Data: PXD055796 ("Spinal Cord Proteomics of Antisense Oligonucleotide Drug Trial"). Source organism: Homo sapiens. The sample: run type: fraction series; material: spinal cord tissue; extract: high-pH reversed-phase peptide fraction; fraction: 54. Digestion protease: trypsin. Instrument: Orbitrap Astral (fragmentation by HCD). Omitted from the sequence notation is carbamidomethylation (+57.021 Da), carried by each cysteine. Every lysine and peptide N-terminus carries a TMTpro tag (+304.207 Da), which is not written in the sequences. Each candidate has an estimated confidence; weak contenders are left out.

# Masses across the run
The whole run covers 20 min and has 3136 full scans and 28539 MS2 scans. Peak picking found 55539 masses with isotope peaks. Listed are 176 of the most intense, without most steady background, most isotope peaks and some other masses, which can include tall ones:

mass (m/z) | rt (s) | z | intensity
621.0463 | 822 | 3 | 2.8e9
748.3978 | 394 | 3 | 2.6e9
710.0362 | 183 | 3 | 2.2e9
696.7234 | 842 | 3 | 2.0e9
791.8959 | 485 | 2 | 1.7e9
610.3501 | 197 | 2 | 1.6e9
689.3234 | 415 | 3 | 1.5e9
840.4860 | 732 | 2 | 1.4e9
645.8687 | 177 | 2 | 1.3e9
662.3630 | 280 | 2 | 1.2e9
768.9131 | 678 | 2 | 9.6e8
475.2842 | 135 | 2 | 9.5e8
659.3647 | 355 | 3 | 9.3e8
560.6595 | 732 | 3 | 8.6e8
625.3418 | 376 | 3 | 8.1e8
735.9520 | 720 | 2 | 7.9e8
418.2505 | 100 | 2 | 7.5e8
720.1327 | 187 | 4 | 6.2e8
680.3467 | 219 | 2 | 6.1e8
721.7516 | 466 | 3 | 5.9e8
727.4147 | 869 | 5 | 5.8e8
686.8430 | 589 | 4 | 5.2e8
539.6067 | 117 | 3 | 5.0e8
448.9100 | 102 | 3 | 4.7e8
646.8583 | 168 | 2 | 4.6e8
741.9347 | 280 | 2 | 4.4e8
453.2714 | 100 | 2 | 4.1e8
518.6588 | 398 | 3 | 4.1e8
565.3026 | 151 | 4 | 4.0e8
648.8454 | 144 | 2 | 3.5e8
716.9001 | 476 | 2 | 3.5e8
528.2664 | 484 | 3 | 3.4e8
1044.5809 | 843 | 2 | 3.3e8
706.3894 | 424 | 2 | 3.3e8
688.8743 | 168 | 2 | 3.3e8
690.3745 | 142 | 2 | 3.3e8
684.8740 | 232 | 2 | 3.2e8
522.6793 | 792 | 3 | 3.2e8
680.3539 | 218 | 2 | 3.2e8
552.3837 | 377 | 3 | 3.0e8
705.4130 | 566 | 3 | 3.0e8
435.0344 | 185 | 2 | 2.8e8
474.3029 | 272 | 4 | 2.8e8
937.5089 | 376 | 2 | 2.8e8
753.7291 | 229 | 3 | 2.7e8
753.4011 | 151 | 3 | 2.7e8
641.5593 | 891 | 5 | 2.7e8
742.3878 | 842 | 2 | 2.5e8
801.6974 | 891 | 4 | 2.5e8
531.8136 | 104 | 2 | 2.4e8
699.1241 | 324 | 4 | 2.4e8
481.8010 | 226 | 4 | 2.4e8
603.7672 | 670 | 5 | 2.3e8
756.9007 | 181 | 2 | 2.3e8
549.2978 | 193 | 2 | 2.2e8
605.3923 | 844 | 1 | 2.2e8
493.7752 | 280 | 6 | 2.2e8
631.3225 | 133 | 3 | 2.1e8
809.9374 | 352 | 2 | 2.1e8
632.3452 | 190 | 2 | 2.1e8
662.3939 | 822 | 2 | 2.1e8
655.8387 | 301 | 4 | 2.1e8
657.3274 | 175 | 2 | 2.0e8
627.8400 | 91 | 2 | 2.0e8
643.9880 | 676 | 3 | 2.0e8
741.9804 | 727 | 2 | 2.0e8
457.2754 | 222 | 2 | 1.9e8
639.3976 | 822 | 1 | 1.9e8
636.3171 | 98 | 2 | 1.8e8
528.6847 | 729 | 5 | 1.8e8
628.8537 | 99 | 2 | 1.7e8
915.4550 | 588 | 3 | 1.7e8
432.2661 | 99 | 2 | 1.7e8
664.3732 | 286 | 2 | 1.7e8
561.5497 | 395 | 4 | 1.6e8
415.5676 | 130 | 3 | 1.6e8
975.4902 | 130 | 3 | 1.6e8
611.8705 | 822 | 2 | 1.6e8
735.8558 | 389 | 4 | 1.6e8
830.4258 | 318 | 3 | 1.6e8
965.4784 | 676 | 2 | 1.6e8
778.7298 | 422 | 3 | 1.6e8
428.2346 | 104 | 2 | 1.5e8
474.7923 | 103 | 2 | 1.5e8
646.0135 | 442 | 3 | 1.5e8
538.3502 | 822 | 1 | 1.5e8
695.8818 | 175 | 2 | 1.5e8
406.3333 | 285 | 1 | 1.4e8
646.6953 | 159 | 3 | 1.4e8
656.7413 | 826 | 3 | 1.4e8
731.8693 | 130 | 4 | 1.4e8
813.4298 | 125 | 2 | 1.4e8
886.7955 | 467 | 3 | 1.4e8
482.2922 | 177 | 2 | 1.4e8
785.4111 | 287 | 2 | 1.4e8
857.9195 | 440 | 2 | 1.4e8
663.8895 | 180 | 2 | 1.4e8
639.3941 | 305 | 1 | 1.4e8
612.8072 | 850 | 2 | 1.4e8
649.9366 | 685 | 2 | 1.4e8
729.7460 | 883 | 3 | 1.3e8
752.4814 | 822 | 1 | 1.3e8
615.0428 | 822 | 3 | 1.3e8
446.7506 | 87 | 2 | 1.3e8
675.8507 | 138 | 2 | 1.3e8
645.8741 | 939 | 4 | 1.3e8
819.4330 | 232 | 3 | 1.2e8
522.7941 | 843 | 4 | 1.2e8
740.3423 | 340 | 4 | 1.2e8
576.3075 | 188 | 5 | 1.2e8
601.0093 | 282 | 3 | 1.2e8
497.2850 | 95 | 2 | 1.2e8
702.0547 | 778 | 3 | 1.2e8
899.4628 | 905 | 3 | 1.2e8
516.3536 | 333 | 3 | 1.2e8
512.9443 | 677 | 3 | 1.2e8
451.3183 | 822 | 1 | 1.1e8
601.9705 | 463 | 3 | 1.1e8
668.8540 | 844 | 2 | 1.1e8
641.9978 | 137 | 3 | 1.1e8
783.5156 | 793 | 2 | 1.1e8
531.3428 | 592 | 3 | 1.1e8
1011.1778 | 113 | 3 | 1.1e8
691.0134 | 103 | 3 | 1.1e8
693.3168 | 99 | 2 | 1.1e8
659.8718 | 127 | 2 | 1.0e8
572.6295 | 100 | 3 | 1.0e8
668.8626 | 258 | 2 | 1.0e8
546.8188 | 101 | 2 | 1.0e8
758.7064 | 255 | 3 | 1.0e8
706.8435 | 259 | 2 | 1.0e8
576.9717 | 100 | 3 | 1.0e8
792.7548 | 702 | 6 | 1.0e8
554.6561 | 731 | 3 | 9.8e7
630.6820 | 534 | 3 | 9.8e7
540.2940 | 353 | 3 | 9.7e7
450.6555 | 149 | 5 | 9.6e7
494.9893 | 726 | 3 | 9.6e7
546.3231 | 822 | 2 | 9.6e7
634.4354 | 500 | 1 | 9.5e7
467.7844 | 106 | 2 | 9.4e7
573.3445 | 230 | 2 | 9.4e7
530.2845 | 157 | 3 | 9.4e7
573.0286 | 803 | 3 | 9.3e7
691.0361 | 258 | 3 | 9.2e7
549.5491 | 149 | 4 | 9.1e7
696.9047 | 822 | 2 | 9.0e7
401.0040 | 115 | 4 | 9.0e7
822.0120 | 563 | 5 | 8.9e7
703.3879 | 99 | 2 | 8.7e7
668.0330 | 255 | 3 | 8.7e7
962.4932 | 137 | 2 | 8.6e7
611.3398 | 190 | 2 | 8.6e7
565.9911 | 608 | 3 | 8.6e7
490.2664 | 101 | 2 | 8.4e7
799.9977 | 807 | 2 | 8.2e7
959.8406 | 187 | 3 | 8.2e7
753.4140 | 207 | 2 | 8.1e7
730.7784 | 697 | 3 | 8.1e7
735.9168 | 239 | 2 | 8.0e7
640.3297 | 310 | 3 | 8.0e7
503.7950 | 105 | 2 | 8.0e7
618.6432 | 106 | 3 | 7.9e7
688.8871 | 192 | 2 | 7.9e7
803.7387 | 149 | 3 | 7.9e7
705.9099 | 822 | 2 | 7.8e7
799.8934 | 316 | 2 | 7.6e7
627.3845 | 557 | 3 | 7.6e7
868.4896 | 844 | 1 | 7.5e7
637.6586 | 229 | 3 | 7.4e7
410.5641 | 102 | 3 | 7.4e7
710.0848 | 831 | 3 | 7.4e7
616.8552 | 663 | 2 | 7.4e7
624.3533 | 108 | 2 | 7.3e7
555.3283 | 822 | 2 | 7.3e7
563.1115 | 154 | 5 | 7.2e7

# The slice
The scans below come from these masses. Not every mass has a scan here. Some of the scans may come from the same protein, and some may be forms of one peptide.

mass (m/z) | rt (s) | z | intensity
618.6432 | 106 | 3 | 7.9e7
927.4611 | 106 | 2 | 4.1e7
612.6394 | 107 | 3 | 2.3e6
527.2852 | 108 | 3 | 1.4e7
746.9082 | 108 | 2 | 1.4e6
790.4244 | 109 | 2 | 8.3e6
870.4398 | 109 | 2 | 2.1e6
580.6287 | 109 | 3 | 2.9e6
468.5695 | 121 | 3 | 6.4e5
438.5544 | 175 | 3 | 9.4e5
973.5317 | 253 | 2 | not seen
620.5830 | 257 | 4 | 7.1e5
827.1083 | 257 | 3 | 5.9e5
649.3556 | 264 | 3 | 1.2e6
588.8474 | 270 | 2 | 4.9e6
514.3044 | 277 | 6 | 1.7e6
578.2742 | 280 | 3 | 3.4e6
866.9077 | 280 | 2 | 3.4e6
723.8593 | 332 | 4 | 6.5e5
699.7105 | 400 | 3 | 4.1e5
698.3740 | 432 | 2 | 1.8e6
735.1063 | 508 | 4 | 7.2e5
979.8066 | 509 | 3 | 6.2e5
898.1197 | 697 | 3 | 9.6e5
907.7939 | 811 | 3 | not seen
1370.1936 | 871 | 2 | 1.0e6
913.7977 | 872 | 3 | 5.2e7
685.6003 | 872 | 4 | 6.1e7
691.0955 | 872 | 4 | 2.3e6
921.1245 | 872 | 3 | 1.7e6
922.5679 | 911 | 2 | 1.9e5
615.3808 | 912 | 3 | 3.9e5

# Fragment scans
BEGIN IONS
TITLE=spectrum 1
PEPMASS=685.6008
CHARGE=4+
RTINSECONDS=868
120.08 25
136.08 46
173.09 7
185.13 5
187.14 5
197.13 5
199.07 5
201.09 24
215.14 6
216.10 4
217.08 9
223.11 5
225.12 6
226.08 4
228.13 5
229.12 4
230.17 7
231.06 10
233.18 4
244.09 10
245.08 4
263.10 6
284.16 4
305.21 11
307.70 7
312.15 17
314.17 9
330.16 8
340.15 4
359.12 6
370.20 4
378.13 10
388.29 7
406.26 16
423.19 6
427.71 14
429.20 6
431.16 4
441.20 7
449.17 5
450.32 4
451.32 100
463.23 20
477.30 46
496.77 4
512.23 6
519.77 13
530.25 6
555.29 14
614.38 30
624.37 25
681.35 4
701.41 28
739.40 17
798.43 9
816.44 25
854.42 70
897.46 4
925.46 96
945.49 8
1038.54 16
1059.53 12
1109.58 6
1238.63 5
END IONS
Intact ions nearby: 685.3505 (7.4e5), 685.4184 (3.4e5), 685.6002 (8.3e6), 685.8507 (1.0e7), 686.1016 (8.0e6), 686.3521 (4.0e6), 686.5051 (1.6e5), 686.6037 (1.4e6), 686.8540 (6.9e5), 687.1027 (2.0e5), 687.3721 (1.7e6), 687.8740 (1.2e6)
Peptide call: TAFDDAIAELDTLNEDSYK
Certainty: high
Interpreted peaks: 451.32: y1, 925.46: b6, 854.42: b5, 477.30: b2, 136.08: imm Y, 614.38: y2, 701.41: y3, 120.08: imm F, 816.44: y4, 624.37: b3, 201.09: int AE, 312.15: int LDT-H2O, 739.40: b4, 1038.54: b7, 406.26: b1, 1059.53: y6, 305.21: tag ion, 231.06: int DD, 378.13: int FDD, 244.09: int NE, 217.08: int DT, 798.43: y4-H2O, 314.17: int IAE, 330.16: int LDT, 945.49: y5, 307.70: y2++, 173.09: int AE-CO, 263.10: int FD, 1109.58: b8, 429.20: int AELD, 215.14: int TL, 359.12: int NED, 185.13: int AI, 197.13: int TL-H2O, 199.07: int DT-H2O, 1238.63: b9, 228.13: int LN, 187.14: int TL-CO, 449.17: int AFDD, 216.10: int NE-CO, 897.46: a6, 245.08: int ED, 226.08: int NE-H2O, 229.12: int LD, 681.35: prec-NH3++++

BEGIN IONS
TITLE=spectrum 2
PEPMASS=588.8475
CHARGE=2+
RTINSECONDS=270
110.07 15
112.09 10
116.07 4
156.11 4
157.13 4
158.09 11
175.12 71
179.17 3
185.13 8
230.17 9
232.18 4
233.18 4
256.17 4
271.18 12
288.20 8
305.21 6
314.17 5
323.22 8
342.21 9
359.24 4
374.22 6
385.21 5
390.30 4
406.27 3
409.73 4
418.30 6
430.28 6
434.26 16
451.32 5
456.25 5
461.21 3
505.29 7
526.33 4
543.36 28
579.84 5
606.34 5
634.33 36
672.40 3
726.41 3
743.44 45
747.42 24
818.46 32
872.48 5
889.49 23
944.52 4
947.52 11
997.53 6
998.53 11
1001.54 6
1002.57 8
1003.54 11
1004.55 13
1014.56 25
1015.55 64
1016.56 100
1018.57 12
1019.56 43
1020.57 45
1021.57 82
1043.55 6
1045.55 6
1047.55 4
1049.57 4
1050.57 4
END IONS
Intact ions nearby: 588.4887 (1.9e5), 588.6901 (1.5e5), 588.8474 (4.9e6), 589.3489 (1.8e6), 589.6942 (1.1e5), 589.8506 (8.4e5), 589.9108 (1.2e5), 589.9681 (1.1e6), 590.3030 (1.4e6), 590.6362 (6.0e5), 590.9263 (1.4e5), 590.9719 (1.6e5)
Peptide call: EAELAALR
Certainty: high
Interpreted peaks: 175.12: y1, 743.44: y7, 634.33: b3, 818.46: b5, 543.36: y5, 747.42: b4, 889.49: b6, 434.26: b1, 271.18: y2-NH3, 158.09: y1-NH3, 112.09: imm R-NH3, 342.21: y3-NH3, 288.20: y2, 1002.57: b7, 505.29: b2, 430.28: y4, 305.21: tag ion, 579.84: prec-H2O++, 385.21: int AELA, 314.17: int AEL, 606.34: a3, 359.24: y3, 256.17: int LAA, 526.33: y5-NH3, 726.41: y7-NH3, 406.27: a1, 672.40: y6

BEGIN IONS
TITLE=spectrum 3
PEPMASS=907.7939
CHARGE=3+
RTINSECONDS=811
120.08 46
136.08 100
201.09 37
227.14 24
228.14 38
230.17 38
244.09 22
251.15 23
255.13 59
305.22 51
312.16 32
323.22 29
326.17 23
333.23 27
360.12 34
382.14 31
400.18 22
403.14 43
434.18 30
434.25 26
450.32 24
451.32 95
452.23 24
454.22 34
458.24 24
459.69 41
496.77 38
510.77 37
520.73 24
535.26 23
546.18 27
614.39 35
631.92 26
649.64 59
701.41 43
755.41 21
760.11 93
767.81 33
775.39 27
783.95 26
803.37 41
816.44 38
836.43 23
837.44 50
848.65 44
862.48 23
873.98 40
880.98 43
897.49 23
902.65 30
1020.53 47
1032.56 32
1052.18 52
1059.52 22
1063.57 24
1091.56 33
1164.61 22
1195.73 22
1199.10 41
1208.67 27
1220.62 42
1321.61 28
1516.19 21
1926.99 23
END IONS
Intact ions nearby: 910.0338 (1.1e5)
Peptide call: T[Dehydrated]AFDDAIAELDTLNEDSYK
Certainty: very low
Alternative assignments: TAFD[Dehydrated]DAIAELDTLNEDSYK, very low; TAFDD[Dehydrated]AIAELDTLNEDSYK, very low
Same sequence; the site is what is uncertain.
Interpreted peaks (first sequence): 136.08: imm Y, 451.32: y1, 305.22: tag ion, 1020.53: b7, 120.08: imm F, 701.41: y3, 1220.62: b9, 816.44: y4, 614.39: y2, 1091.56: b8, 1063.57: a8, 836.43: b5, 1059.52: y6

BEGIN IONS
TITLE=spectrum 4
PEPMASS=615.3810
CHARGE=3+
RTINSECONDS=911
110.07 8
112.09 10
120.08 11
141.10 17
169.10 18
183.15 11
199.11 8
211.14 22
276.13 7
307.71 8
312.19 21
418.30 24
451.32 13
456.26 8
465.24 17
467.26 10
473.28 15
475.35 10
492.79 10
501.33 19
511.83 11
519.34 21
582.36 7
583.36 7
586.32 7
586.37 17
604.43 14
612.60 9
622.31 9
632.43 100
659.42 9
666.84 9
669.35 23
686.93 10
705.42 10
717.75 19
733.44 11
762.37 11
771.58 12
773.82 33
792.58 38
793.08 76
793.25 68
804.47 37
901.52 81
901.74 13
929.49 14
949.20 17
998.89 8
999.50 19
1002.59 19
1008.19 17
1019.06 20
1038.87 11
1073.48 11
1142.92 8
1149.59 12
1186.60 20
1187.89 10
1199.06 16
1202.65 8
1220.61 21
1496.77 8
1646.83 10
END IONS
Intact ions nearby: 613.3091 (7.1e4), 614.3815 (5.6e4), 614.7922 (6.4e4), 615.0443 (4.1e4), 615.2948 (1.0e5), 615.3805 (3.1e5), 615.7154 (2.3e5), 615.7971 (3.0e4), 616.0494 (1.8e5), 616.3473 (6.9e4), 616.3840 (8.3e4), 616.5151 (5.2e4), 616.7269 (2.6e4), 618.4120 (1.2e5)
Peptide call: ITIPITPAFLGQLR
Certainty: high
Interpreted peaks: 632.43: b3, 901.52: y8, 804.47: y7, 418.30: b1, 519.34: b2, 312.19: int TIP, 501.33: b2-H2O, 1002.59: y9, 586.37: y5, 473.28: y4, 604.43: a3, 733.44: y6, 120.08: imm F, 705.42: y13-NH3++, 492.79: y9-H2O++, 456.26: y4-NH3

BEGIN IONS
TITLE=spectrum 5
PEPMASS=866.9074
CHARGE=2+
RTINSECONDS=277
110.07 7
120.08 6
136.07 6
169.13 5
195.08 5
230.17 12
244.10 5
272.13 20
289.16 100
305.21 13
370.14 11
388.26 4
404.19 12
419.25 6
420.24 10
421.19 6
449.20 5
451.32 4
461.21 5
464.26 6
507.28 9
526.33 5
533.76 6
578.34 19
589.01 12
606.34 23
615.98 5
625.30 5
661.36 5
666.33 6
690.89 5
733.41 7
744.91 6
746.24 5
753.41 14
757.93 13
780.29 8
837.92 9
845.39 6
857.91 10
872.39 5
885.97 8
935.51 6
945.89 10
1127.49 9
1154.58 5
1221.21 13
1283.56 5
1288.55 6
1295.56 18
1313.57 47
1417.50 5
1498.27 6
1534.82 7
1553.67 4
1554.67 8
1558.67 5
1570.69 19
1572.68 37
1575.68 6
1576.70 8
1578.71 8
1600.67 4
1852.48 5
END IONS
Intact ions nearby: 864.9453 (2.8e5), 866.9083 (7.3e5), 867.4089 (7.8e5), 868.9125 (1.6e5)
Peptide call: DSVFLSCSEDNR
Certainty: high
Interpreted peaks: 289.16: y2, 1313.57: y11, 606.34: b3, 272.13: y2-NH3, 578.34: a3, 1295.56: y11-H2O, 753.41: b4, 305.21: tag ion, 404.19: y3, 420.24: b1, 857.91: prec-H2O++, 507.28: b2, 1127.49: y9, 780.29: y6, 935.51: b6-H2O, 120.08: imm F

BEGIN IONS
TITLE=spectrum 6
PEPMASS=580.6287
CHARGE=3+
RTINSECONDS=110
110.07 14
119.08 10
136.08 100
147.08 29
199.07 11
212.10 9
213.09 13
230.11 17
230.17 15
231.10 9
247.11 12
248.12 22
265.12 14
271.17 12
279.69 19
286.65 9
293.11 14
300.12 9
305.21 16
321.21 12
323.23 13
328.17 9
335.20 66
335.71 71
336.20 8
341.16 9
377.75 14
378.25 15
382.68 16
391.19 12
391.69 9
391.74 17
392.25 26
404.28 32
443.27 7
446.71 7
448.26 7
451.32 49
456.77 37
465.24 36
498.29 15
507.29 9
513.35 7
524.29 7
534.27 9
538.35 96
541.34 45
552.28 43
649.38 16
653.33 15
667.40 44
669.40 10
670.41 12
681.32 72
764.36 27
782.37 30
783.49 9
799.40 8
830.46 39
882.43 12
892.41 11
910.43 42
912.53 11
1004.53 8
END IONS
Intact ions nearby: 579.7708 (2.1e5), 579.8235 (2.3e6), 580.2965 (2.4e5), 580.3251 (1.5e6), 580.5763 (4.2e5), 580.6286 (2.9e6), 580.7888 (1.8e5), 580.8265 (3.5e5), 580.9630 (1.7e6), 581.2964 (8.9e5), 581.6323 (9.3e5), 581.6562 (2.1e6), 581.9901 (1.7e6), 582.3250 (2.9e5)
Peptide call: CSETQYESK
Certainty: high
Interpreted peaks: 136.08: imm Y, 538.35: y2, 681.32: b3, 451.32: y1, 667.40: y3, 552.28: b2, 910.43: b5, 830.46: y4, 465.24: b1, 782.37: b4, 764.36: b4-H2O, 230.11: int TQ, 649.38: y3-H2O, 305.21: tag ion, 653.33: a3, 265.12: int YE-CO, 293.11: int YE, 213.09: int ET-H2O, 882.43: a5, 892.41: b5-H2O, 534.27: b2-H2O, 212.10: int TQ-H2O, 231.10: int ET, 524.29: a2

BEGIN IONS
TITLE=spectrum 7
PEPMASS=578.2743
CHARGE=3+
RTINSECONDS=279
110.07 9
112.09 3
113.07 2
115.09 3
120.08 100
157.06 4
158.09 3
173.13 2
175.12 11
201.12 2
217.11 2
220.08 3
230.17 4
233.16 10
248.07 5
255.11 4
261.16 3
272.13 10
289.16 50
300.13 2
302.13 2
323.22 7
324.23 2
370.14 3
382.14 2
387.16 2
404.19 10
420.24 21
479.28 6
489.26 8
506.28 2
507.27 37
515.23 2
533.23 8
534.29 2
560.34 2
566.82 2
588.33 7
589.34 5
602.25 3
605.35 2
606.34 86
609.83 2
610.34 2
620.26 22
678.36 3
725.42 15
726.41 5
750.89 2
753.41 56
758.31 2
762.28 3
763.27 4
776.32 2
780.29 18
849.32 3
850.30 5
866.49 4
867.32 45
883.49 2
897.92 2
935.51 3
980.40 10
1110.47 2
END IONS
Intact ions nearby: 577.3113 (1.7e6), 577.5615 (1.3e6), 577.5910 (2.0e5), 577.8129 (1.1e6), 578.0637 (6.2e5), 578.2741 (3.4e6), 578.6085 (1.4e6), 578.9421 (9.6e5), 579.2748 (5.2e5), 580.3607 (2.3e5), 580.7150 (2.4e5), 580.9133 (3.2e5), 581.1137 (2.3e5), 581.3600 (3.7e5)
The same neutral mass as scan 5, in a different charge state and at about the same time. The peaks in common include that scan's b1, b2, b3, b4, y2, y3 and y6.
Peptide call: DSVFLSCSEDNR
Certainty: high
Interpreted peaks: 120.08: imm F, 606.34: b3, 753.41: b4, 289.16: y2, 867.32: y7, 507.27: b2, 620.26: y5, 420.24: b1, 780.29: y6, 725.42: a4, 175.12: y1, 980.40: y8, 272.13: y2-NH3, 404.19: y3, 233.16: int FL-CO, 489.26: b2-H2O, 533.23: y4, 588.33: b3-H2O, 479.28: a2, 850.30: y7-NH3, 866.49: b5, 763.27: y6-NH3, 849.32: y7-H2O, 935.51: b6-H2O, 158.09: y1-NH3, 261.16: int FL, 602.25: y5-H2O, 762.28: y6-H2O, 112.09: imm R-NH3, 387.16: y3-NH3, 173.13: int LS-CO, 201.12: int LS, 382.14: y6-NH3++

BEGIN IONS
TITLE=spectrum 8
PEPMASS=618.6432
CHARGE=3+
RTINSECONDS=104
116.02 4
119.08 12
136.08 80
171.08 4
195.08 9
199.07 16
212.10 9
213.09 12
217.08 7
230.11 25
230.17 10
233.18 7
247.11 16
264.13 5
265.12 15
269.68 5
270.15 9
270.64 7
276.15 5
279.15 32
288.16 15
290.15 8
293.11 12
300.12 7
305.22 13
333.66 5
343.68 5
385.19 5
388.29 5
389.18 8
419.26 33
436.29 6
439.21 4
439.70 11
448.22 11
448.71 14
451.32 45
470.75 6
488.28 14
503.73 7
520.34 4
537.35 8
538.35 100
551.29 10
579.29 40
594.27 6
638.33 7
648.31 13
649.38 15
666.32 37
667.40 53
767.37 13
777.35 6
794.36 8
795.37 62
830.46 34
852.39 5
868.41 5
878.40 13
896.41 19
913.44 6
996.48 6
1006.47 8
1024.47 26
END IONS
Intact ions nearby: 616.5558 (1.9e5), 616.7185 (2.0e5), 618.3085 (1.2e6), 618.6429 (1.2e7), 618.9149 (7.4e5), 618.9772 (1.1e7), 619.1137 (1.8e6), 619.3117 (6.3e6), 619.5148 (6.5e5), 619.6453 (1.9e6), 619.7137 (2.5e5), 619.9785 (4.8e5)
Relative to scan 6, this peptide measures about 114.04 Da heavier. Shared peaks include scan 6's y1, y2, y3 and y4. Moved by the same mass: that scan's b1 to 579.29 (b2 here), b2 to 666.32 (b3 here), b3 to 795.37 (b4 here), b4 to 896.41 (b5 here), b5 to 1024.47 (b6 here).
Peptide call: NCSETQYESK
Certainty: high
Interpreted peaks: 538.35: y2, 136.08: imm Y, 795.37: b4, 667.40: y3, 451.32: y1, 579.29: b2, 666.32: b3, 830.46: y4, 419.26: b1, 1024.47: b6, 230.11: int TQ, 896.41: b5, 199.07: int SE-H2O, 649.38: y3-H2O, 265.12: int YE-CO, 767.37: a4, 305.22: tag ion, 648.31: b3-H2O, 878.40: b5-H2O, 293.11: int YE, 551.29: a2, 212.10: int TQ-H2O, 1006.47: b6-H2O, 217.08: int SE, 638.33: y8++, 996.48: a6, 777.35: b4-H2O, 470.75: y5-H2O++, 868.41: a5, 269.68: y2++, 520.34: y2-H2O

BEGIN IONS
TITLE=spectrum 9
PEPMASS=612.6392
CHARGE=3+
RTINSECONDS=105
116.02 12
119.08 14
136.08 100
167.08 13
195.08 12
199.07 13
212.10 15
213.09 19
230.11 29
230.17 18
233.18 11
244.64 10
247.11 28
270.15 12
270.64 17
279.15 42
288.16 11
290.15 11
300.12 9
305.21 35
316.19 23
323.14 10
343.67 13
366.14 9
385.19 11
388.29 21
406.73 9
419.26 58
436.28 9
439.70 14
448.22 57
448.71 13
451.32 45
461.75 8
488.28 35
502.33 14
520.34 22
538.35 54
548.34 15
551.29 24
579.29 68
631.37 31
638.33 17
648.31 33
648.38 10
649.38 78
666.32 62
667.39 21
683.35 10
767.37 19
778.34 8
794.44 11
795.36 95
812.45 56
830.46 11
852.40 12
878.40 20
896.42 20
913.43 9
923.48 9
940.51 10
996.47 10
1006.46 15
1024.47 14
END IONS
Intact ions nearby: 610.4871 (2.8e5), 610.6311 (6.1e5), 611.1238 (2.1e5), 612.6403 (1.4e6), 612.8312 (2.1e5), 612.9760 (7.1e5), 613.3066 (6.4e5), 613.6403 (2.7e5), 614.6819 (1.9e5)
Peptide call: unknown

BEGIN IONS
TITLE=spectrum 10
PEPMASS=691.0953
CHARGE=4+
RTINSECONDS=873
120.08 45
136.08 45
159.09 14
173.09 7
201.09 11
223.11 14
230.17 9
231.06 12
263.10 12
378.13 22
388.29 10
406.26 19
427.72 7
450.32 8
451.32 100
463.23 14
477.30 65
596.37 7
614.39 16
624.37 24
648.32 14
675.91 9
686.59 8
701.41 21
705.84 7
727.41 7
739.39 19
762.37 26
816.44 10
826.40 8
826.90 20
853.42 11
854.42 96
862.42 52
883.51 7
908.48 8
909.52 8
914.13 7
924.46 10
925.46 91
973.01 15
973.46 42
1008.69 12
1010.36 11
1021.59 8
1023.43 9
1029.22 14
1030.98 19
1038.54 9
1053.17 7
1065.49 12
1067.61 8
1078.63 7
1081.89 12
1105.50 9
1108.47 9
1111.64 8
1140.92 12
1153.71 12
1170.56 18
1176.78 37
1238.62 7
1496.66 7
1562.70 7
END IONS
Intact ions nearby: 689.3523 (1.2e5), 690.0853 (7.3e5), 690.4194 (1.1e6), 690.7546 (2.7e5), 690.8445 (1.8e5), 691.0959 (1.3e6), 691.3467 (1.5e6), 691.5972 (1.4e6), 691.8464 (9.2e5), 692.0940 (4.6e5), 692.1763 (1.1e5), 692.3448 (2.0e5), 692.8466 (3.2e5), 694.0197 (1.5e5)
Compared with scan 1, the neutral mass is about 21.98 Da heavier. Recurring here: that scan's b5, b6, b7, b9, y1, y2, y3 and y4.
Peptide call: TAFDDAIAELDTLNEDSYK, carrying a sodium ion in place of a proton (+21.982 Da) at an undetermined site
Certainty: fairly high
Interpreted peaks: 451.32: y1, 854.42: b5, 925.46: b6, 477.30: b2, 862.42: y12++, 120.08: imm F, 136.08: imm Y, 762.37: y10++, 624.37: b3, 378.13: int FDD, 701.41: y3, 826.90: y11++, 739.39: b4, 406.26: b1, 614.39: y2, 648.32: y8++, 231.06: int DD, 263.10: int FD, 201.09: int AE, 853.42: y12-H2O++, 816.44: y4, 1038.54: b7, 686.59: prec-H2O++++, 596.37: a3, 705.84: y9++, 1238.62: b9, 173.09: int AE-CO

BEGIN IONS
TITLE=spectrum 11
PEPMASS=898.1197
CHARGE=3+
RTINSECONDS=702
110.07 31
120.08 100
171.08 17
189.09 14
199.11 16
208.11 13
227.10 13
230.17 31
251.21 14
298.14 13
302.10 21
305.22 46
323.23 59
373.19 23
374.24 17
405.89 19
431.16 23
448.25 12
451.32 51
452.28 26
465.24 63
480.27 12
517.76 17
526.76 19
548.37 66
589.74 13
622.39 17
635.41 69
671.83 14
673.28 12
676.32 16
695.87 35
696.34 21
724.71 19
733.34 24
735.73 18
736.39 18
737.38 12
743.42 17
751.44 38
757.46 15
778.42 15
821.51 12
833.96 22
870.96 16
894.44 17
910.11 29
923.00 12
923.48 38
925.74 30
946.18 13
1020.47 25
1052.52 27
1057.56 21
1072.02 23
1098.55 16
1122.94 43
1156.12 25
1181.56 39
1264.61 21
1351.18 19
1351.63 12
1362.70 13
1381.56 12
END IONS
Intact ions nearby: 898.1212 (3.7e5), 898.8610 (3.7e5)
Peptide call: FGLEGDEESTMLEESVSPK
Certainty: high
Interpreted peaks: 120.08: imm F, 635.41: y3, 548.37: y2, 451.32: y1, 1181.56: b8, 923.48: b6, 751.44: b4, 1052.52: b7, 452.28: b1, 302.10: int EGD, 622.39: b3, 1351.63: b10-H2O, 821.51: y5

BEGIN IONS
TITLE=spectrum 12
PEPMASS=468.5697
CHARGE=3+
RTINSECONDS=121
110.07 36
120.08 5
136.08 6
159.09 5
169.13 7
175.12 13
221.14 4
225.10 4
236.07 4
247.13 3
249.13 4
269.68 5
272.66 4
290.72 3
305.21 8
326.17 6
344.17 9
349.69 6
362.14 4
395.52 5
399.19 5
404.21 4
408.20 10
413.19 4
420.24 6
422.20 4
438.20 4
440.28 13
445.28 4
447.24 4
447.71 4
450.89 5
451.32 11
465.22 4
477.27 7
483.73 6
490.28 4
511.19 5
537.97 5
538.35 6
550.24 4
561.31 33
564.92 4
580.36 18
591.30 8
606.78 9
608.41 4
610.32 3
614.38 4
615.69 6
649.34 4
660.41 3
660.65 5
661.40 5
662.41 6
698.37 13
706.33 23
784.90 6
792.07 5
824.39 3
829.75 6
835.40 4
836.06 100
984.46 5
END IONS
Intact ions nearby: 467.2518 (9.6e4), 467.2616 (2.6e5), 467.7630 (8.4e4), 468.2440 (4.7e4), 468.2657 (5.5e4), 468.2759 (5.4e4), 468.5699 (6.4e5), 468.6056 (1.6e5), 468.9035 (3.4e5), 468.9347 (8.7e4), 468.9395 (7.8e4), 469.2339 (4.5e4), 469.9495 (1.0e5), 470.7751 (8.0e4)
Peptide call: DGNDHSLWR
Certainty: high
Interpreted peaks: 110.07: imm H, 561.31: y4, 706.33: b4, 698.37: y5, 175.12: y1, 606.78: b8-NH3++, 344.17: y2-NH3, 305.21: tag ion, 591.30: b3, 477.27: b2, 349.69: y5++, 420.24: b1, 483.73: y8-H2O++, 984.46: y8, 159.09: imm W, 413.19: b5-H2O++, 422.20: b5++

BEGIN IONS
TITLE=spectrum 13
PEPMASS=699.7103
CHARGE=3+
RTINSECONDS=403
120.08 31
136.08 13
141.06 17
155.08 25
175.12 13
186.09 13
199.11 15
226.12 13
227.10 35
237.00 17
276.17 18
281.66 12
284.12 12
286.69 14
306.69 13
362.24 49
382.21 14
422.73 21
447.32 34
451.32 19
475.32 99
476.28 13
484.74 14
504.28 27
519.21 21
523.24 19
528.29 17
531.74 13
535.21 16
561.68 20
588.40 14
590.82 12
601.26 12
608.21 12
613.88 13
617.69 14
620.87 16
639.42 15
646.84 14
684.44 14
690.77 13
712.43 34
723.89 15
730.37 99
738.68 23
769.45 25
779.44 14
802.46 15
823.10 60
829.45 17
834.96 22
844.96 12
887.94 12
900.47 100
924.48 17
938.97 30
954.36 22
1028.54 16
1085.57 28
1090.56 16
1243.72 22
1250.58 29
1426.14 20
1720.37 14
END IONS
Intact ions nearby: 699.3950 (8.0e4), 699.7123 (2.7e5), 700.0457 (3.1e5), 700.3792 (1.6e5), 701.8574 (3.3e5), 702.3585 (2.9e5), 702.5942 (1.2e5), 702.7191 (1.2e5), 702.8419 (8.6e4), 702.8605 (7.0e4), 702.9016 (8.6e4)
Peptide call: GLPRGPEGQGLPEVETR as its M+1 isotope
Certainty: low
Alternative assignments: GLPRGPEGQ[Deamidated]GLPEVETR, very low
Deamidation and a 13C precursor both add about 1 Da.
Interpreted peaks (first sequence): 900.47: y8, 475.32: b2, 730.37: y6, 362.24: b1, 447.32: a2, 1085.57: y10, 504.28: y4, 276.17: y2, 1028.54: y9, 175.12: y1, 284.12: int GPE

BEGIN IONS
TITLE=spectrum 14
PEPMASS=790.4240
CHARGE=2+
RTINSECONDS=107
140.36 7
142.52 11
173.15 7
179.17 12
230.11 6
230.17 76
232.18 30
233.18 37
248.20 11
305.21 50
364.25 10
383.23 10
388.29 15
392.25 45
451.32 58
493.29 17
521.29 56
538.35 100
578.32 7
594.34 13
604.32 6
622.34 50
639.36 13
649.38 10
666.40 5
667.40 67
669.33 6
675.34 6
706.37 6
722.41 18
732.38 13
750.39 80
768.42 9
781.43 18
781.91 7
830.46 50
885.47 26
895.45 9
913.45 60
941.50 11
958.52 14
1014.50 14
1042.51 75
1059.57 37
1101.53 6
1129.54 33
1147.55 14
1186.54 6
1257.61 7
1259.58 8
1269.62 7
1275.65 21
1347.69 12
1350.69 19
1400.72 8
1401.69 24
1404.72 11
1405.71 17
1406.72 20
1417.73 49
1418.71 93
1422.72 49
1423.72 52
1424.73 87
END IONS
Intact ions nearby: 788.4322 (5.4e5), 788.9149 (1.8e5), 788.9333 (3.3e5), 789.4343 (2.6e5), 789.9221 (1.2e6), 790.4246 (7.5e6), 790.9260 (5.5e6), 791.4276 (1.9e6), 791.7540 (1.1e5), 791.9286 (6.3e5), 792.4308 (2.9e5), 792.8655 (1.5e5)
Against scan 6, this peptide measures about 160.03 Da lighter. The two peak together, so the shorter may have broken off the longer in the ion source. Shared peaks include that scan's y1, y2, y3 and y4. Shifted by that mass: that scan's b2 to 392.25 (b1 here), b3 to 521.29 (b2 here), b4 to 622.34 (b3 here), b5 to 750.39 (b4 here).
Peptide call: SETQYESK
Certainty: high
Interpreted peaks: 538.35: y2, 750.39: b4, 1042.51: b6, 667.40: y3, 913.45: b5, 451.32: y1, 521.29: b2, 305.21: tag ion, 622.34: b3, 830.46: y4, 392.25: b1, 1059.57: y6, 1129.54: b7, 885.47: a5, 781.43: prec-H2O++, 722.41: a4, 493.29: a2, 1014.50: a6, 958.52: y5, 732.38: b4-H2O, 594.34: a3, 941.50: y5-NH3, 649.38: y3-H2O, 364.25: a1, 895.45: b5-H2O, 781.91: prec-NH3++, 230.11: int TQ, 604.32: b3-H2O

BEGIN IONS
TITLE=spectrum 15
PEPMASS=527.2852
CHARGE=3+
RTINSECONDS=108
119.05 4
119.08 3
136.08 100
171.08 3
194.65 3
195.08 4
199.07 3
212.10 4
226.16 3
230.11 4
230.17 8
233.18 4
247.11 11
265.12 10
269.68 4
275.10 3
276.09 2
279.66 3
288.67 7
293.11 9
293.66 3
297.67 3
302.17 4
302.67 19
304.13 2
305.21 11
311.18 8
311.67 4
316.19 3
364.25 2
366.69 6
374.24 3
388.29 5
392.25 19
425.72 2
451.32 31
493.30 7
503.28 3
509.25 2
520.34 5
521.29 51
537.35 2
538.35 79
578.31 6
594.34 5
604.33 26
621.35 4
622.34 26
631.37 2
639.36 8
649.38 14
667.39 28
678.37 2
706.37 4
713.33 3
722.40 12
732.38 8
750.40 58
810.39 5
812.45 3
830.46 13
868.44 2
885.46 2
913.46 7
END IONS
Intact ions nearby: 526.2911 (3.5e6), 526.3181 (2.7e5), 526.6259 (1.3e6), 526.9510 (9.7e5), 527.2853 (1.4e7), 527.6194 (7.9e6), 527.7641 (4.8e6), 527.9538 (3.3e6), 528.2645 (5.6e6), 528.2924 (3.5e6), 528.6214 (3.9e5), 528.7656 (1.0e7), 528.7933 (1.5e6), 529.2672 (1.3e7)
Same neutral mass as scan 14, at another charge and at about the same time. The peaks in common include scan 14's b2, b3, b4, b5, y1, y2, y3 and y4.
Peptide call: SETQYESK
Certainty: high
Interpreted peaks: 136.08: imm Y, 538.35: y2, 750.40: b4, 521.29: b2, 451.32: y1, 667.39: y3, 622.34: b3, 604.33: b3-H2O, 392.25: b1, 649.38: y3-H2O, 830.46: y4, 722.40: a4, 305.21: tag ion, 265.12: int YE-CO, 293.11: int YE, 732.38: b4-H2O, 913.46: b5, 493.30: a2, 594.34: a3, 520.34: y2-H2O, 212.10: int TQ-H2O, 269.68: y2++, 230.11: int TQ, 275.10: int YE-H2O, 226.16: y1++, 812.45: y4-H2O, 503.28: b2-H2O, 885.46: a5, 364.25: a1

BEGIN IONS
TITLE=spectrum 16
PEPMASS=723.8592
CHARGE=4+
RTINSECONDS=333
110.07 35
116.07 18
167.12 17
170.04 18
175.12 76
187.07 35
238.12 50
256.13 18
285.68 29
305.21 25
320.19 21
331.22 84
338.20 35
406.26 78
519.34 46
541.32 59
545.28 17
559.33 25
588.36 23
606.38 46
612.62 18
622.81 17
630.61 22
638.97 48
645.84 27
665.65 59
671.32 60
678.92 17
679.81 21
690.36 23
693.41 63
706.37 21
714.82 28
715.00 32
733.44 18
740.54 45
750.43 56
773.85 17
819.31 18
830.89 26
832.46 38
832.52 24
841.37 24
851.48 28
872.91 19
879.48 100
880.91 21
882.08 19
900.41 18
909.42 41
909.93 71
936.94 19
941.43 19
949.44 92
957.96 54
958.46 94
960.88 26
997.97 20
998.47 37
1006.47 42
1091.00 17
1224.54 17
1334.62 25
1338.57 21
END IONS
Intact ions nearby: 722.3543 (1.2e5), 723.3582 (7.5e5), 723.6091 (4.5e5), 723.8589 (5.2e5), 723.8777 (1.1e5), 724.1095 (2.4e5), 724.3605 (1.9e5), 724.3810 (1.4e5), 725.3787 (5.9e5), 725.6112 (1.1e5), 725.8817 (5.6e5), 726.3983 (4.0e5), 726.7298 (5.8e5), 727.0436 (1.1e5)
Peptide call: TLSSGEPPGTLTSAMTHDEDLDRR as its M+2 isotope
Certainty: high
Interpreted peaks: 879.48: b6, 958.46: y17++ 13C, 949.44: y17-NH3++, 331.22: y2, 406.26: b1, 175.12: y1, 909.93: y16++ 13C, 693.41: b4, 671.32: y18+++, 541.32: y4-H2O, 750.43: b5, 957.96: y17++, 238.12: int PGT-H2O, 638.97: y17+++, 519.34: b2, 606.38: b3, 1006.47: y18++, 909.42: y16++, 998.47: y18-NH3++ 13C, 110.07: imm H, 187.07: int GE, 851.48: a6, 714.82: y12-NH3++, 305.21: tag ion, 559.33: y4, 588.36: b3-H2O, 679.81: y11++, 880.91: y15++, 997.97: y18-NH3++, 256.13: int PGT, 900.41: y7-H2O, 1091.00: y20-NH3++, 773.85: y13++

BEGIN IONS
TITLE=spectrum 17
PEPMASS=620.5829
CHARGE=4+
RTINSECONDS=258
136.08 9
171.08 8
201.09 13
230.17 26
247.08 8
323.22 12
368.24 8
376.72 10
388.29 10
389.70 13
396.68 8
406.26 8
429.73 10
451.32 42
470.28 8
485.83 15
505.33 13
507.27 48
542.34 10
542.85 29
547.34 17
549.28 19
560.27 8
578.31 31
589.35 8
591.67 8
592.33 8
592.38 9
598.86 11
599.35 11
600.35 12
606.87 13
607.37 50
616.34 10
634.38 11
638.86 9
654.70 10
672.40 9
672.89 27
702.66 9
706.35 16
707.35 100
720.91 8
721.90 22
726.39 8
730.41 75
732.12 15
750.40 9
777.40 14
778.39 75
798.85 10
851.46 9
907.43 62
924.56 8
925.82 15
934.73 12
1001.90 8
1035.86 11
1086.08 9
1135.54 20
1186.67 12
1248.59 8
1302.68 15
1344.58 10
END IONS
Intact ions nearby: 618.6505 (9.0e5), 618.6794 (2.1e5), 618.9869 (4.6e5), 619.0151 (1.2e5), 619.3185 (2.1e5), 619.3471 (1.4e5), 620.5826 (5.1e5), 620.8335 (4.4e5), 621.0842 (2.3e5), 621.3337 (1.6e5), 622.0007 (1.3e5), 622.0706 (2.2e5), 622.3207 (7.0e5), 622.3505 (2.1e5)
Peptide call: SDAEAEIDMENSKK
Certainty: high
Interpreted peaks: 707.35: b4, 778.39: b5, 730.41: y7++, 907.43: b6, 607.37: y5++, 507.27: b2, 451.32: y1, 578.31: b3, 542.85: y4++, 672.89: y6++, 721.90: y7-NH3++, 1135.54: b8, 485.83: y3++, 201.09: int AE, 598.86: y5-NH3++, 616.34: prec-NH3++++, 851.46: y9++, 591.67: y10+++

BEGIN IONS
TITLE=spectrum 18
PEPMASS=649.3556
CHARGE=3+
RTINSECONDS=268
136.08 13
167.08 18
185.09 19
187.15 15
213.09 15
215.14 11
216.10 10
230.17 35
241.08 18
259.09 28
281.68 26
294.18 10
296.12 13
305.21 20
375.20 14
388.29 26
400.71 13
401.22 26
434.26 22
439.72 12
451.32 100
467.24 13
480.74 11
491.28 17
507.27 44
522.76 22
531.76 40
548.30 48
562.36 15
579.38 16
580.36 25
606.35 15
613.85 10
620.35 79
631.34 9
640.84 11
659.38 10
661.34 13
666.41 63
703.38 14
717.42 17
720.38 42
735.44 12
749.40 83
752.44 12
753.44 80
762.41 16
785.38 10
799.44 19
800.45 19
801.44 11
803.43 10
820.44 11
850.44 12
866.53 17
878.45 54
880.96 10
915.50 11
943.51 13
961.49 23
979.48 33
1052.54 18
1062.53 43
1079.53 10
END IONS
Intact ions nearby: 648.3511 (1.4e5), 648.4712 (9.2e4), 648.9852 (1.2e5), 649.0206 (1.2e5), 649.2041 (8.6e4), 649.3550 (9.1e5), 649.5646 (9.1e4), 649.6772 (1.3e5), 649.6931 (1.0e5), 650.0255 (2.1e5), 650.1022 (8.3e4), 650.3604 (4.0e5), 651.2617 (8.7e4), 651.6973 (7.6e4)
Peptide call: SN[Deamidated]IEETTISSQK
Certainty: high
Interpreted peaks: 451.32: y1, 749.40: b4, 753.44: y4, 620.35: b3, 666.41: y3, 878.45: b5, 507.27: b2, 1062.53: b7-H2O, 979.48: b6, 259.09: int EE, 281.68: y2-NH3++, 961.49: b6-H2O, 305.21: tag ion, 241.08: int EE-H2O, 866.53: y5, 579.38: y2, 187.15: int TI-CO, 562.36: y2-NH3, 735.44: y4-H2O, 850.44: a5, 215.14: int TI, 216.10: int SQ

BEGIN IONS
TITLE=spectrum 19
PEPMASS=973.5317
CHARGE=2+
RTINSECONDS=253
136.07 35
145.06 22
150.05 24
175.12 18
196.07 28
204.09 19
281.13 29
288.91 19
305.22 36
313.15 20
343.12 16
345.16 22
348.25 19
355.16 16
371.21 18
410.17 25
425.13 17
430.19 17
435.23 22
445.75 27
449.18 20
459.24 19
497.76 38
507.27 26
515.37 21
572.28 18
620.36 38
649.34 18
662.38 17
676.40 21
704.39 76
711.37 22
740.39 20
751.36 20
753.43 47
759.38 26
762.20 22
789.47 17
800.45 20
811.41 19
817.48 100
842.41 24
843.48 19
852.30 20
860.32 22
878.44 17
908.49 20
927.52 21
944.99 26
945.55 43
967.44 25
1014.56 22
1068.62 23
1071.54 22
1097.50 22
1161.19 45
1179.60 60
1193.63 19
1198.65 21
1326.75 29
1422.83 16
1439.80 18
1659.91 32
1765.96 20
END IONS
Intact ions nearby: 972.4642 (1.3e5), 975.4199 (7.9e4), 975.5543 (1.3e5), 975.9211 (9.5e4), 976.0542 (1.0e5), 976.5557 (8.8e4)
The same neutral mass and time as scan 18, whose b2, b3, b5 and y4 recur. So it is probably the same peptide, though this scan can't settle it alone.
Peptide call: no reliable match

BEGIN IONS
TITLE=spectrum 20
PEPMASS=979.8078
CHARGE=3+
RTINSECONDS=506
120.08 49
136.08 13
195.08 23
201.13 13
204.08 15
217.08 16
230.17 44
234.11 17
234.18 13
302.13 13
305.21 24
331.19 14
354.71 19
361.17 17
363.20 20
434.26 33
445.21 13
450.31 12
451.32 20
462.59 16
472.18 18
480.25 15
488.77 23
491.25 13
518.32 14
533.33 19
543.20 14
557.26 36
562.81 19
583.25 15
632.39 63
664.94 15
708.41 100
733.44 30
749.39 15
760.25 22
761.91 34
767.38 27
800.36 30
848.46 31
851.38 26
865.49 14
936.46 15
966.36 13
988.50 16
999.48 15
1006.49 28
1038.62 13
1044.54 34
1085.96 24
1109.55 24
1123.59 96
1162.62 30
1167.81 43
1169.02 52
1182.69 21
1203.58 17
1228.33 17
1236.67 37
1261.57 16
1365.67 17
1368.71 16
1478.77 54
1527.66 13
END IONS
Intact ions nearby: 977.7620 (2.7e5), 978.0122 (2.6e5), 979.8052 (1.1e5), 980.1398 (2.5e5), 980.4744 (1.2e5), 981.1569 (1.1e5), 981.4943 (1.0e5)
Peptide call: EVVTDQFLCSGTQEDESPCK
Certainty: fairly high
Interpreted peaks: 708.41: y3, 1123.59: b7, 632.39: b3, 120.08: imm F, 1236.67: b8, 434.26: b1, 848.46: b5, 733.44: b4, 851.38: y12++, 305.21: tag ion, 451.32: y1, 533.33: b2, 354.71: y3++

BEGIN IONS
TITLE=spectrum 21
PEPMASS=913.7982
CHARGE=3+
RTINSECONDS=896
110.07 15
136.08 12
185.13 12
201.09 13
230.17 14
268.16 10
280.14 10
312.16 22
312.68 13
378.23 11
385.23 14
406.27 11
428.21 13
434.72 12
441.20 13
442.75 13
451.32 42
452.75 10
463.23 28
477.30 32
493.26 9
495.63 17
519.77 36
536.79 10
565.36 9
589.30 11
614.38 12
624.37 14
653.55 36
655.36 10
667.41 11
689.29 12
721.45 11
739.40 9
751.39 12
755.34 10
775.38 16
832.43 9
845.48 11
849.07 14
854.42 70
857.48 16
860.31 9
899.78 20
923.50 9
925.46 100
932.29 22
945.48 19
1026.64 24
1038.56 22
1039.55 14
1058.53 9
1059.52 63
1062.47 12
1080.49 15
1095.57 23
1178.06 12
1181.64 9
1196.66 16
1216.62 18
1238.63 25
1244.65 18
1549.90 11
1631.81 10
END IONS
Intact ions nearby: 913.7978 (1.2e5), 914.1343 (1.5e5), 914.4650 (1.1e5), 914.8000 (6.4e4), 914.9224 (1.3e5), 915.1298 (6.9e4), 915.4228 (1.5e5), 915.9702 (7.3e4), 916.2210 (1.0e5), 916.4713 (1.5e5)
Same neutral mass as scan 1, in a different charge state and at about the same time. Shared peaks include scan 1's b5, b6, b7, b9, y1, y2, y5 and y6.
Peptide call: TAFDDAIAELDTLNEDSYK
Certainty: high
Interpreted peaks: 925.46: b6, 854.42: b5, 1059.52: y6, 451.32: y1, 477.30: b2, 1238.63: b9, 1038.56: b7, 945.48: y5, 624.37: b3, 614.38: y2, 751.39: y10++, 136.08: imm Y, 406.27: b1, 739.40: b4, 1058.53: y16++

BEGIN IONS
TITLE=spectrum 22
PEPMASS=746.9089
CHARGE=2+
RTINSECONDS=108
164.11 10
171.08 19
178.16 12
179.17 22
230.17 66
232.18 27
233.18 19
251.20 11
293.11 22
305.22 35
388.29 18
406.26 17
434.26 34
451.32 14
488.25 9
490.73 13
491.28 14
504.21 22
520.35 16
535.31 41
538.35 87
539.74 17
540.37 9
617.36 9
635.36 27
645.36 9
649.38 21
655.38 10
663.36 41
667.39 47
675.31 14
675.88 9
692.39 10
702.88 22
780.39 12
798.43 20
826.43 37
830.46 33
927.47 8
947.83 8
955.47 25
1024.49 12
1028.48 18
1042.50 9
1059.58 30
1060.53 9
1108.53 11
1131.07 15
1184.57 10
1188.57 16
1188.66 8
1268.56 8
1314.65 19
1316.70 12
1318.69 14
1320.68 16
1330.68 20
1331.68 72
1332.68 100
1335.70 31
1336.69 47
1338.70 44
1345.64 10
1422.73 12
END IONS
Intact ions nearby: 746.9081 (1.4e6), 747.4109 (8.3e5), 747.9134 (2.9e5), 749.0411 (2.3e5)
Relative to scan 14, this peptide measures about 87.03 Da lighter. The two peak together, so the shorter may have broken off the longer in the ion source. Shared peaks include that scan's y1, y2, y3 and y4. Moved by the same mass: that scan's b2 to 434.26 (b1 here), b3 to 535.31 (b2 here), b4 to 663.36 (b3 here), b5 to 826.43 (b4 here), b6 to 955.47 (b5 here).
Peptide call: ETQYESK
Certainty: high
Interpreted peaks: 538.35: y2, 667.39: y3, 535.31: b2, 663.36: b3, 826.43: b4, 305.22: tag ion, 434.26: b1, 830.46: y4, 635.36: a3, 955.47: b5, 649.38: y3-H2O, 798.43: a4, 406.26: a1, 520.35: y2-H2O, 451.32: y1, 1024.49: b6-H2O, 1042.50: b6, 927.47: a5

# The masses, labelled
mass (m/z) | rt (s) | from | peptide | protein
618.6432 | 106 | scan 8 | NCSETQYESK | YWHAG
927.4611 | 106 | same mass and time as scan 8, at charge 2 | NCSETQYESK | YWHAG
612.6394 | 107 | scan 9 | unassigned | -
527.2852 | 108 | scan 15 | SETQYESK | YWHAG
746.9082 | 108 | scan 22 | ETQYESK | YWHAG
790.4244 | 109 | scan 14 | SETQYESK | YWHAG
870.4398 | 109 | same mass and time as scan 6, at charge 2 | CSETQYESK | YWHAG
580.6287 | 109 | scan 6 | CSETQYESK | YWHAG
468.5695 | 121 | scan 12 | DGNDHSLWR | C2
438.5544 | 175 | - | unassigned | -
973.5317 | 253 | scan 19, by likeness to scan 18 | SN[Deamidated]IEETTISSQK | INA
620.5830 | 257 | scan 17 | SDAEAEIDMENSKK | TLN2
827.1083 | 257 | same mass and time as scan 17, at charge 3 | SDAEAEIDMENSKK | TLN2
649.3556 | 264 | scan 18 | SN[Deamidated]IEETTISSQK | INA
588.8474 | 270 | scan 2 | EAELAALR | INA
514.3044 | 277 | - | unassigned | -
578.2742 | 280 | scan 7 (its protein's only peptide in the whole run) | DSVFLSCSEDNR | WDR77 (rests on one peptide)
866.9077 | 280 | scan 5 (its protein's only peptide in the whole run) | DSVFLSCSEDNR | WDR77 (rests on one peptide)
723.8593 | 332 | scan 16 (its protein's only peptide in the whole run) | TLSSGEPPGTLTSAMTHDEDLDRR as its M+2 isotope | CCDC93 (rests on one peptide)
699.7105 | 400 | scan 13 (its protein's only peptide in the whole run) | GLPRGPEGQGLPEVETR as its M+1 isotope (uncertain) | CCDC93 (rests on one peptide)
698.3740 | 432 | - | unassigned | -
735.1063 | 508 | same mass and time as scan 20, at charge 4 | EVVTDQFLCSGTQEDESPCK | C2
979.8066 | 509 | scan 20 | EVVTDQFLCSGTQEDESPCK | C2
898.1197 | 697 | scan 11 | FGLEGDEESTMLEESVSPK | TLN2
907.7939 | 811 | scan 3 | T[Dehydrated]AFDDAIAELDTLNEDSYK (site uncertain) | YWHAG
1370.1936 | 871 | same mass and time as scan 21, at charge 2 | TAFDDAIAELDTLNEDSYK | YWHAG
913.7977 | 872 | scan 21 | TAFDDAIAELDTLNEDSYK | YWHAG
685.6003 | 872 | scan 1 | TAFDDAIAELDTLNEDSYK | YWHAG
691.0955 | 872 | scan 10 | TAFDDAIAELDTLNEDSYK and a sodium ion in place of a proton (+21.982 Da), position not fixed by the fragments | YWHAG
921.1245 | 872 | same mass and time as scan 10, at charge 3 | TAFDDAIAELDTLNEDSYK with a sodium ion in place of a proton (+21.982 Da) (unlocalised) | YWHAG
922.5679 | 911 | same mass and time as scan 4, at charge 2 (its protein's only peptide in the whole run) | ITIPITPAFLGQLR | SAMD9 (rests on one peptide)
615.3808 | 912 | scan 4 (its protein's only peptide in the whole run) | ITIPITPAFLGQLR | SAMD9 (rests on one peptide)

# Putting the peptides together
- Scans 1, 3, 6, 8, 10, 14, 15, 21 and 22: 5 peptides of 14-3-3 protein gamma (YWHAG, P61981). These scans cover residues 111-120 and 199-217 of its 247 residues.
- Scans 2 and 18: 2 peptides of Alpha-internexin (INA, Q16352). These scans cover residues 123-130 and 487-498 of its 499 residues.
- Scans 11 and 17: 2 peptides of Talin-2 (TLN2, Q9Y4G6). These scans cover residues 412-430 and 845-858 of its 2542 residues.
- Scans 12 and 20: 2 peptides of Complement C2 (C2, P06681). These scans cover residues 511-519 and 657-676 of its 752 residues.
- Scans 13 and 16: 2 peptides of Coiled-coil domain-containing protein 93 (CCDC93, Q567U6). These scans cover residues 2-18 and 433-456 of its 631 residues.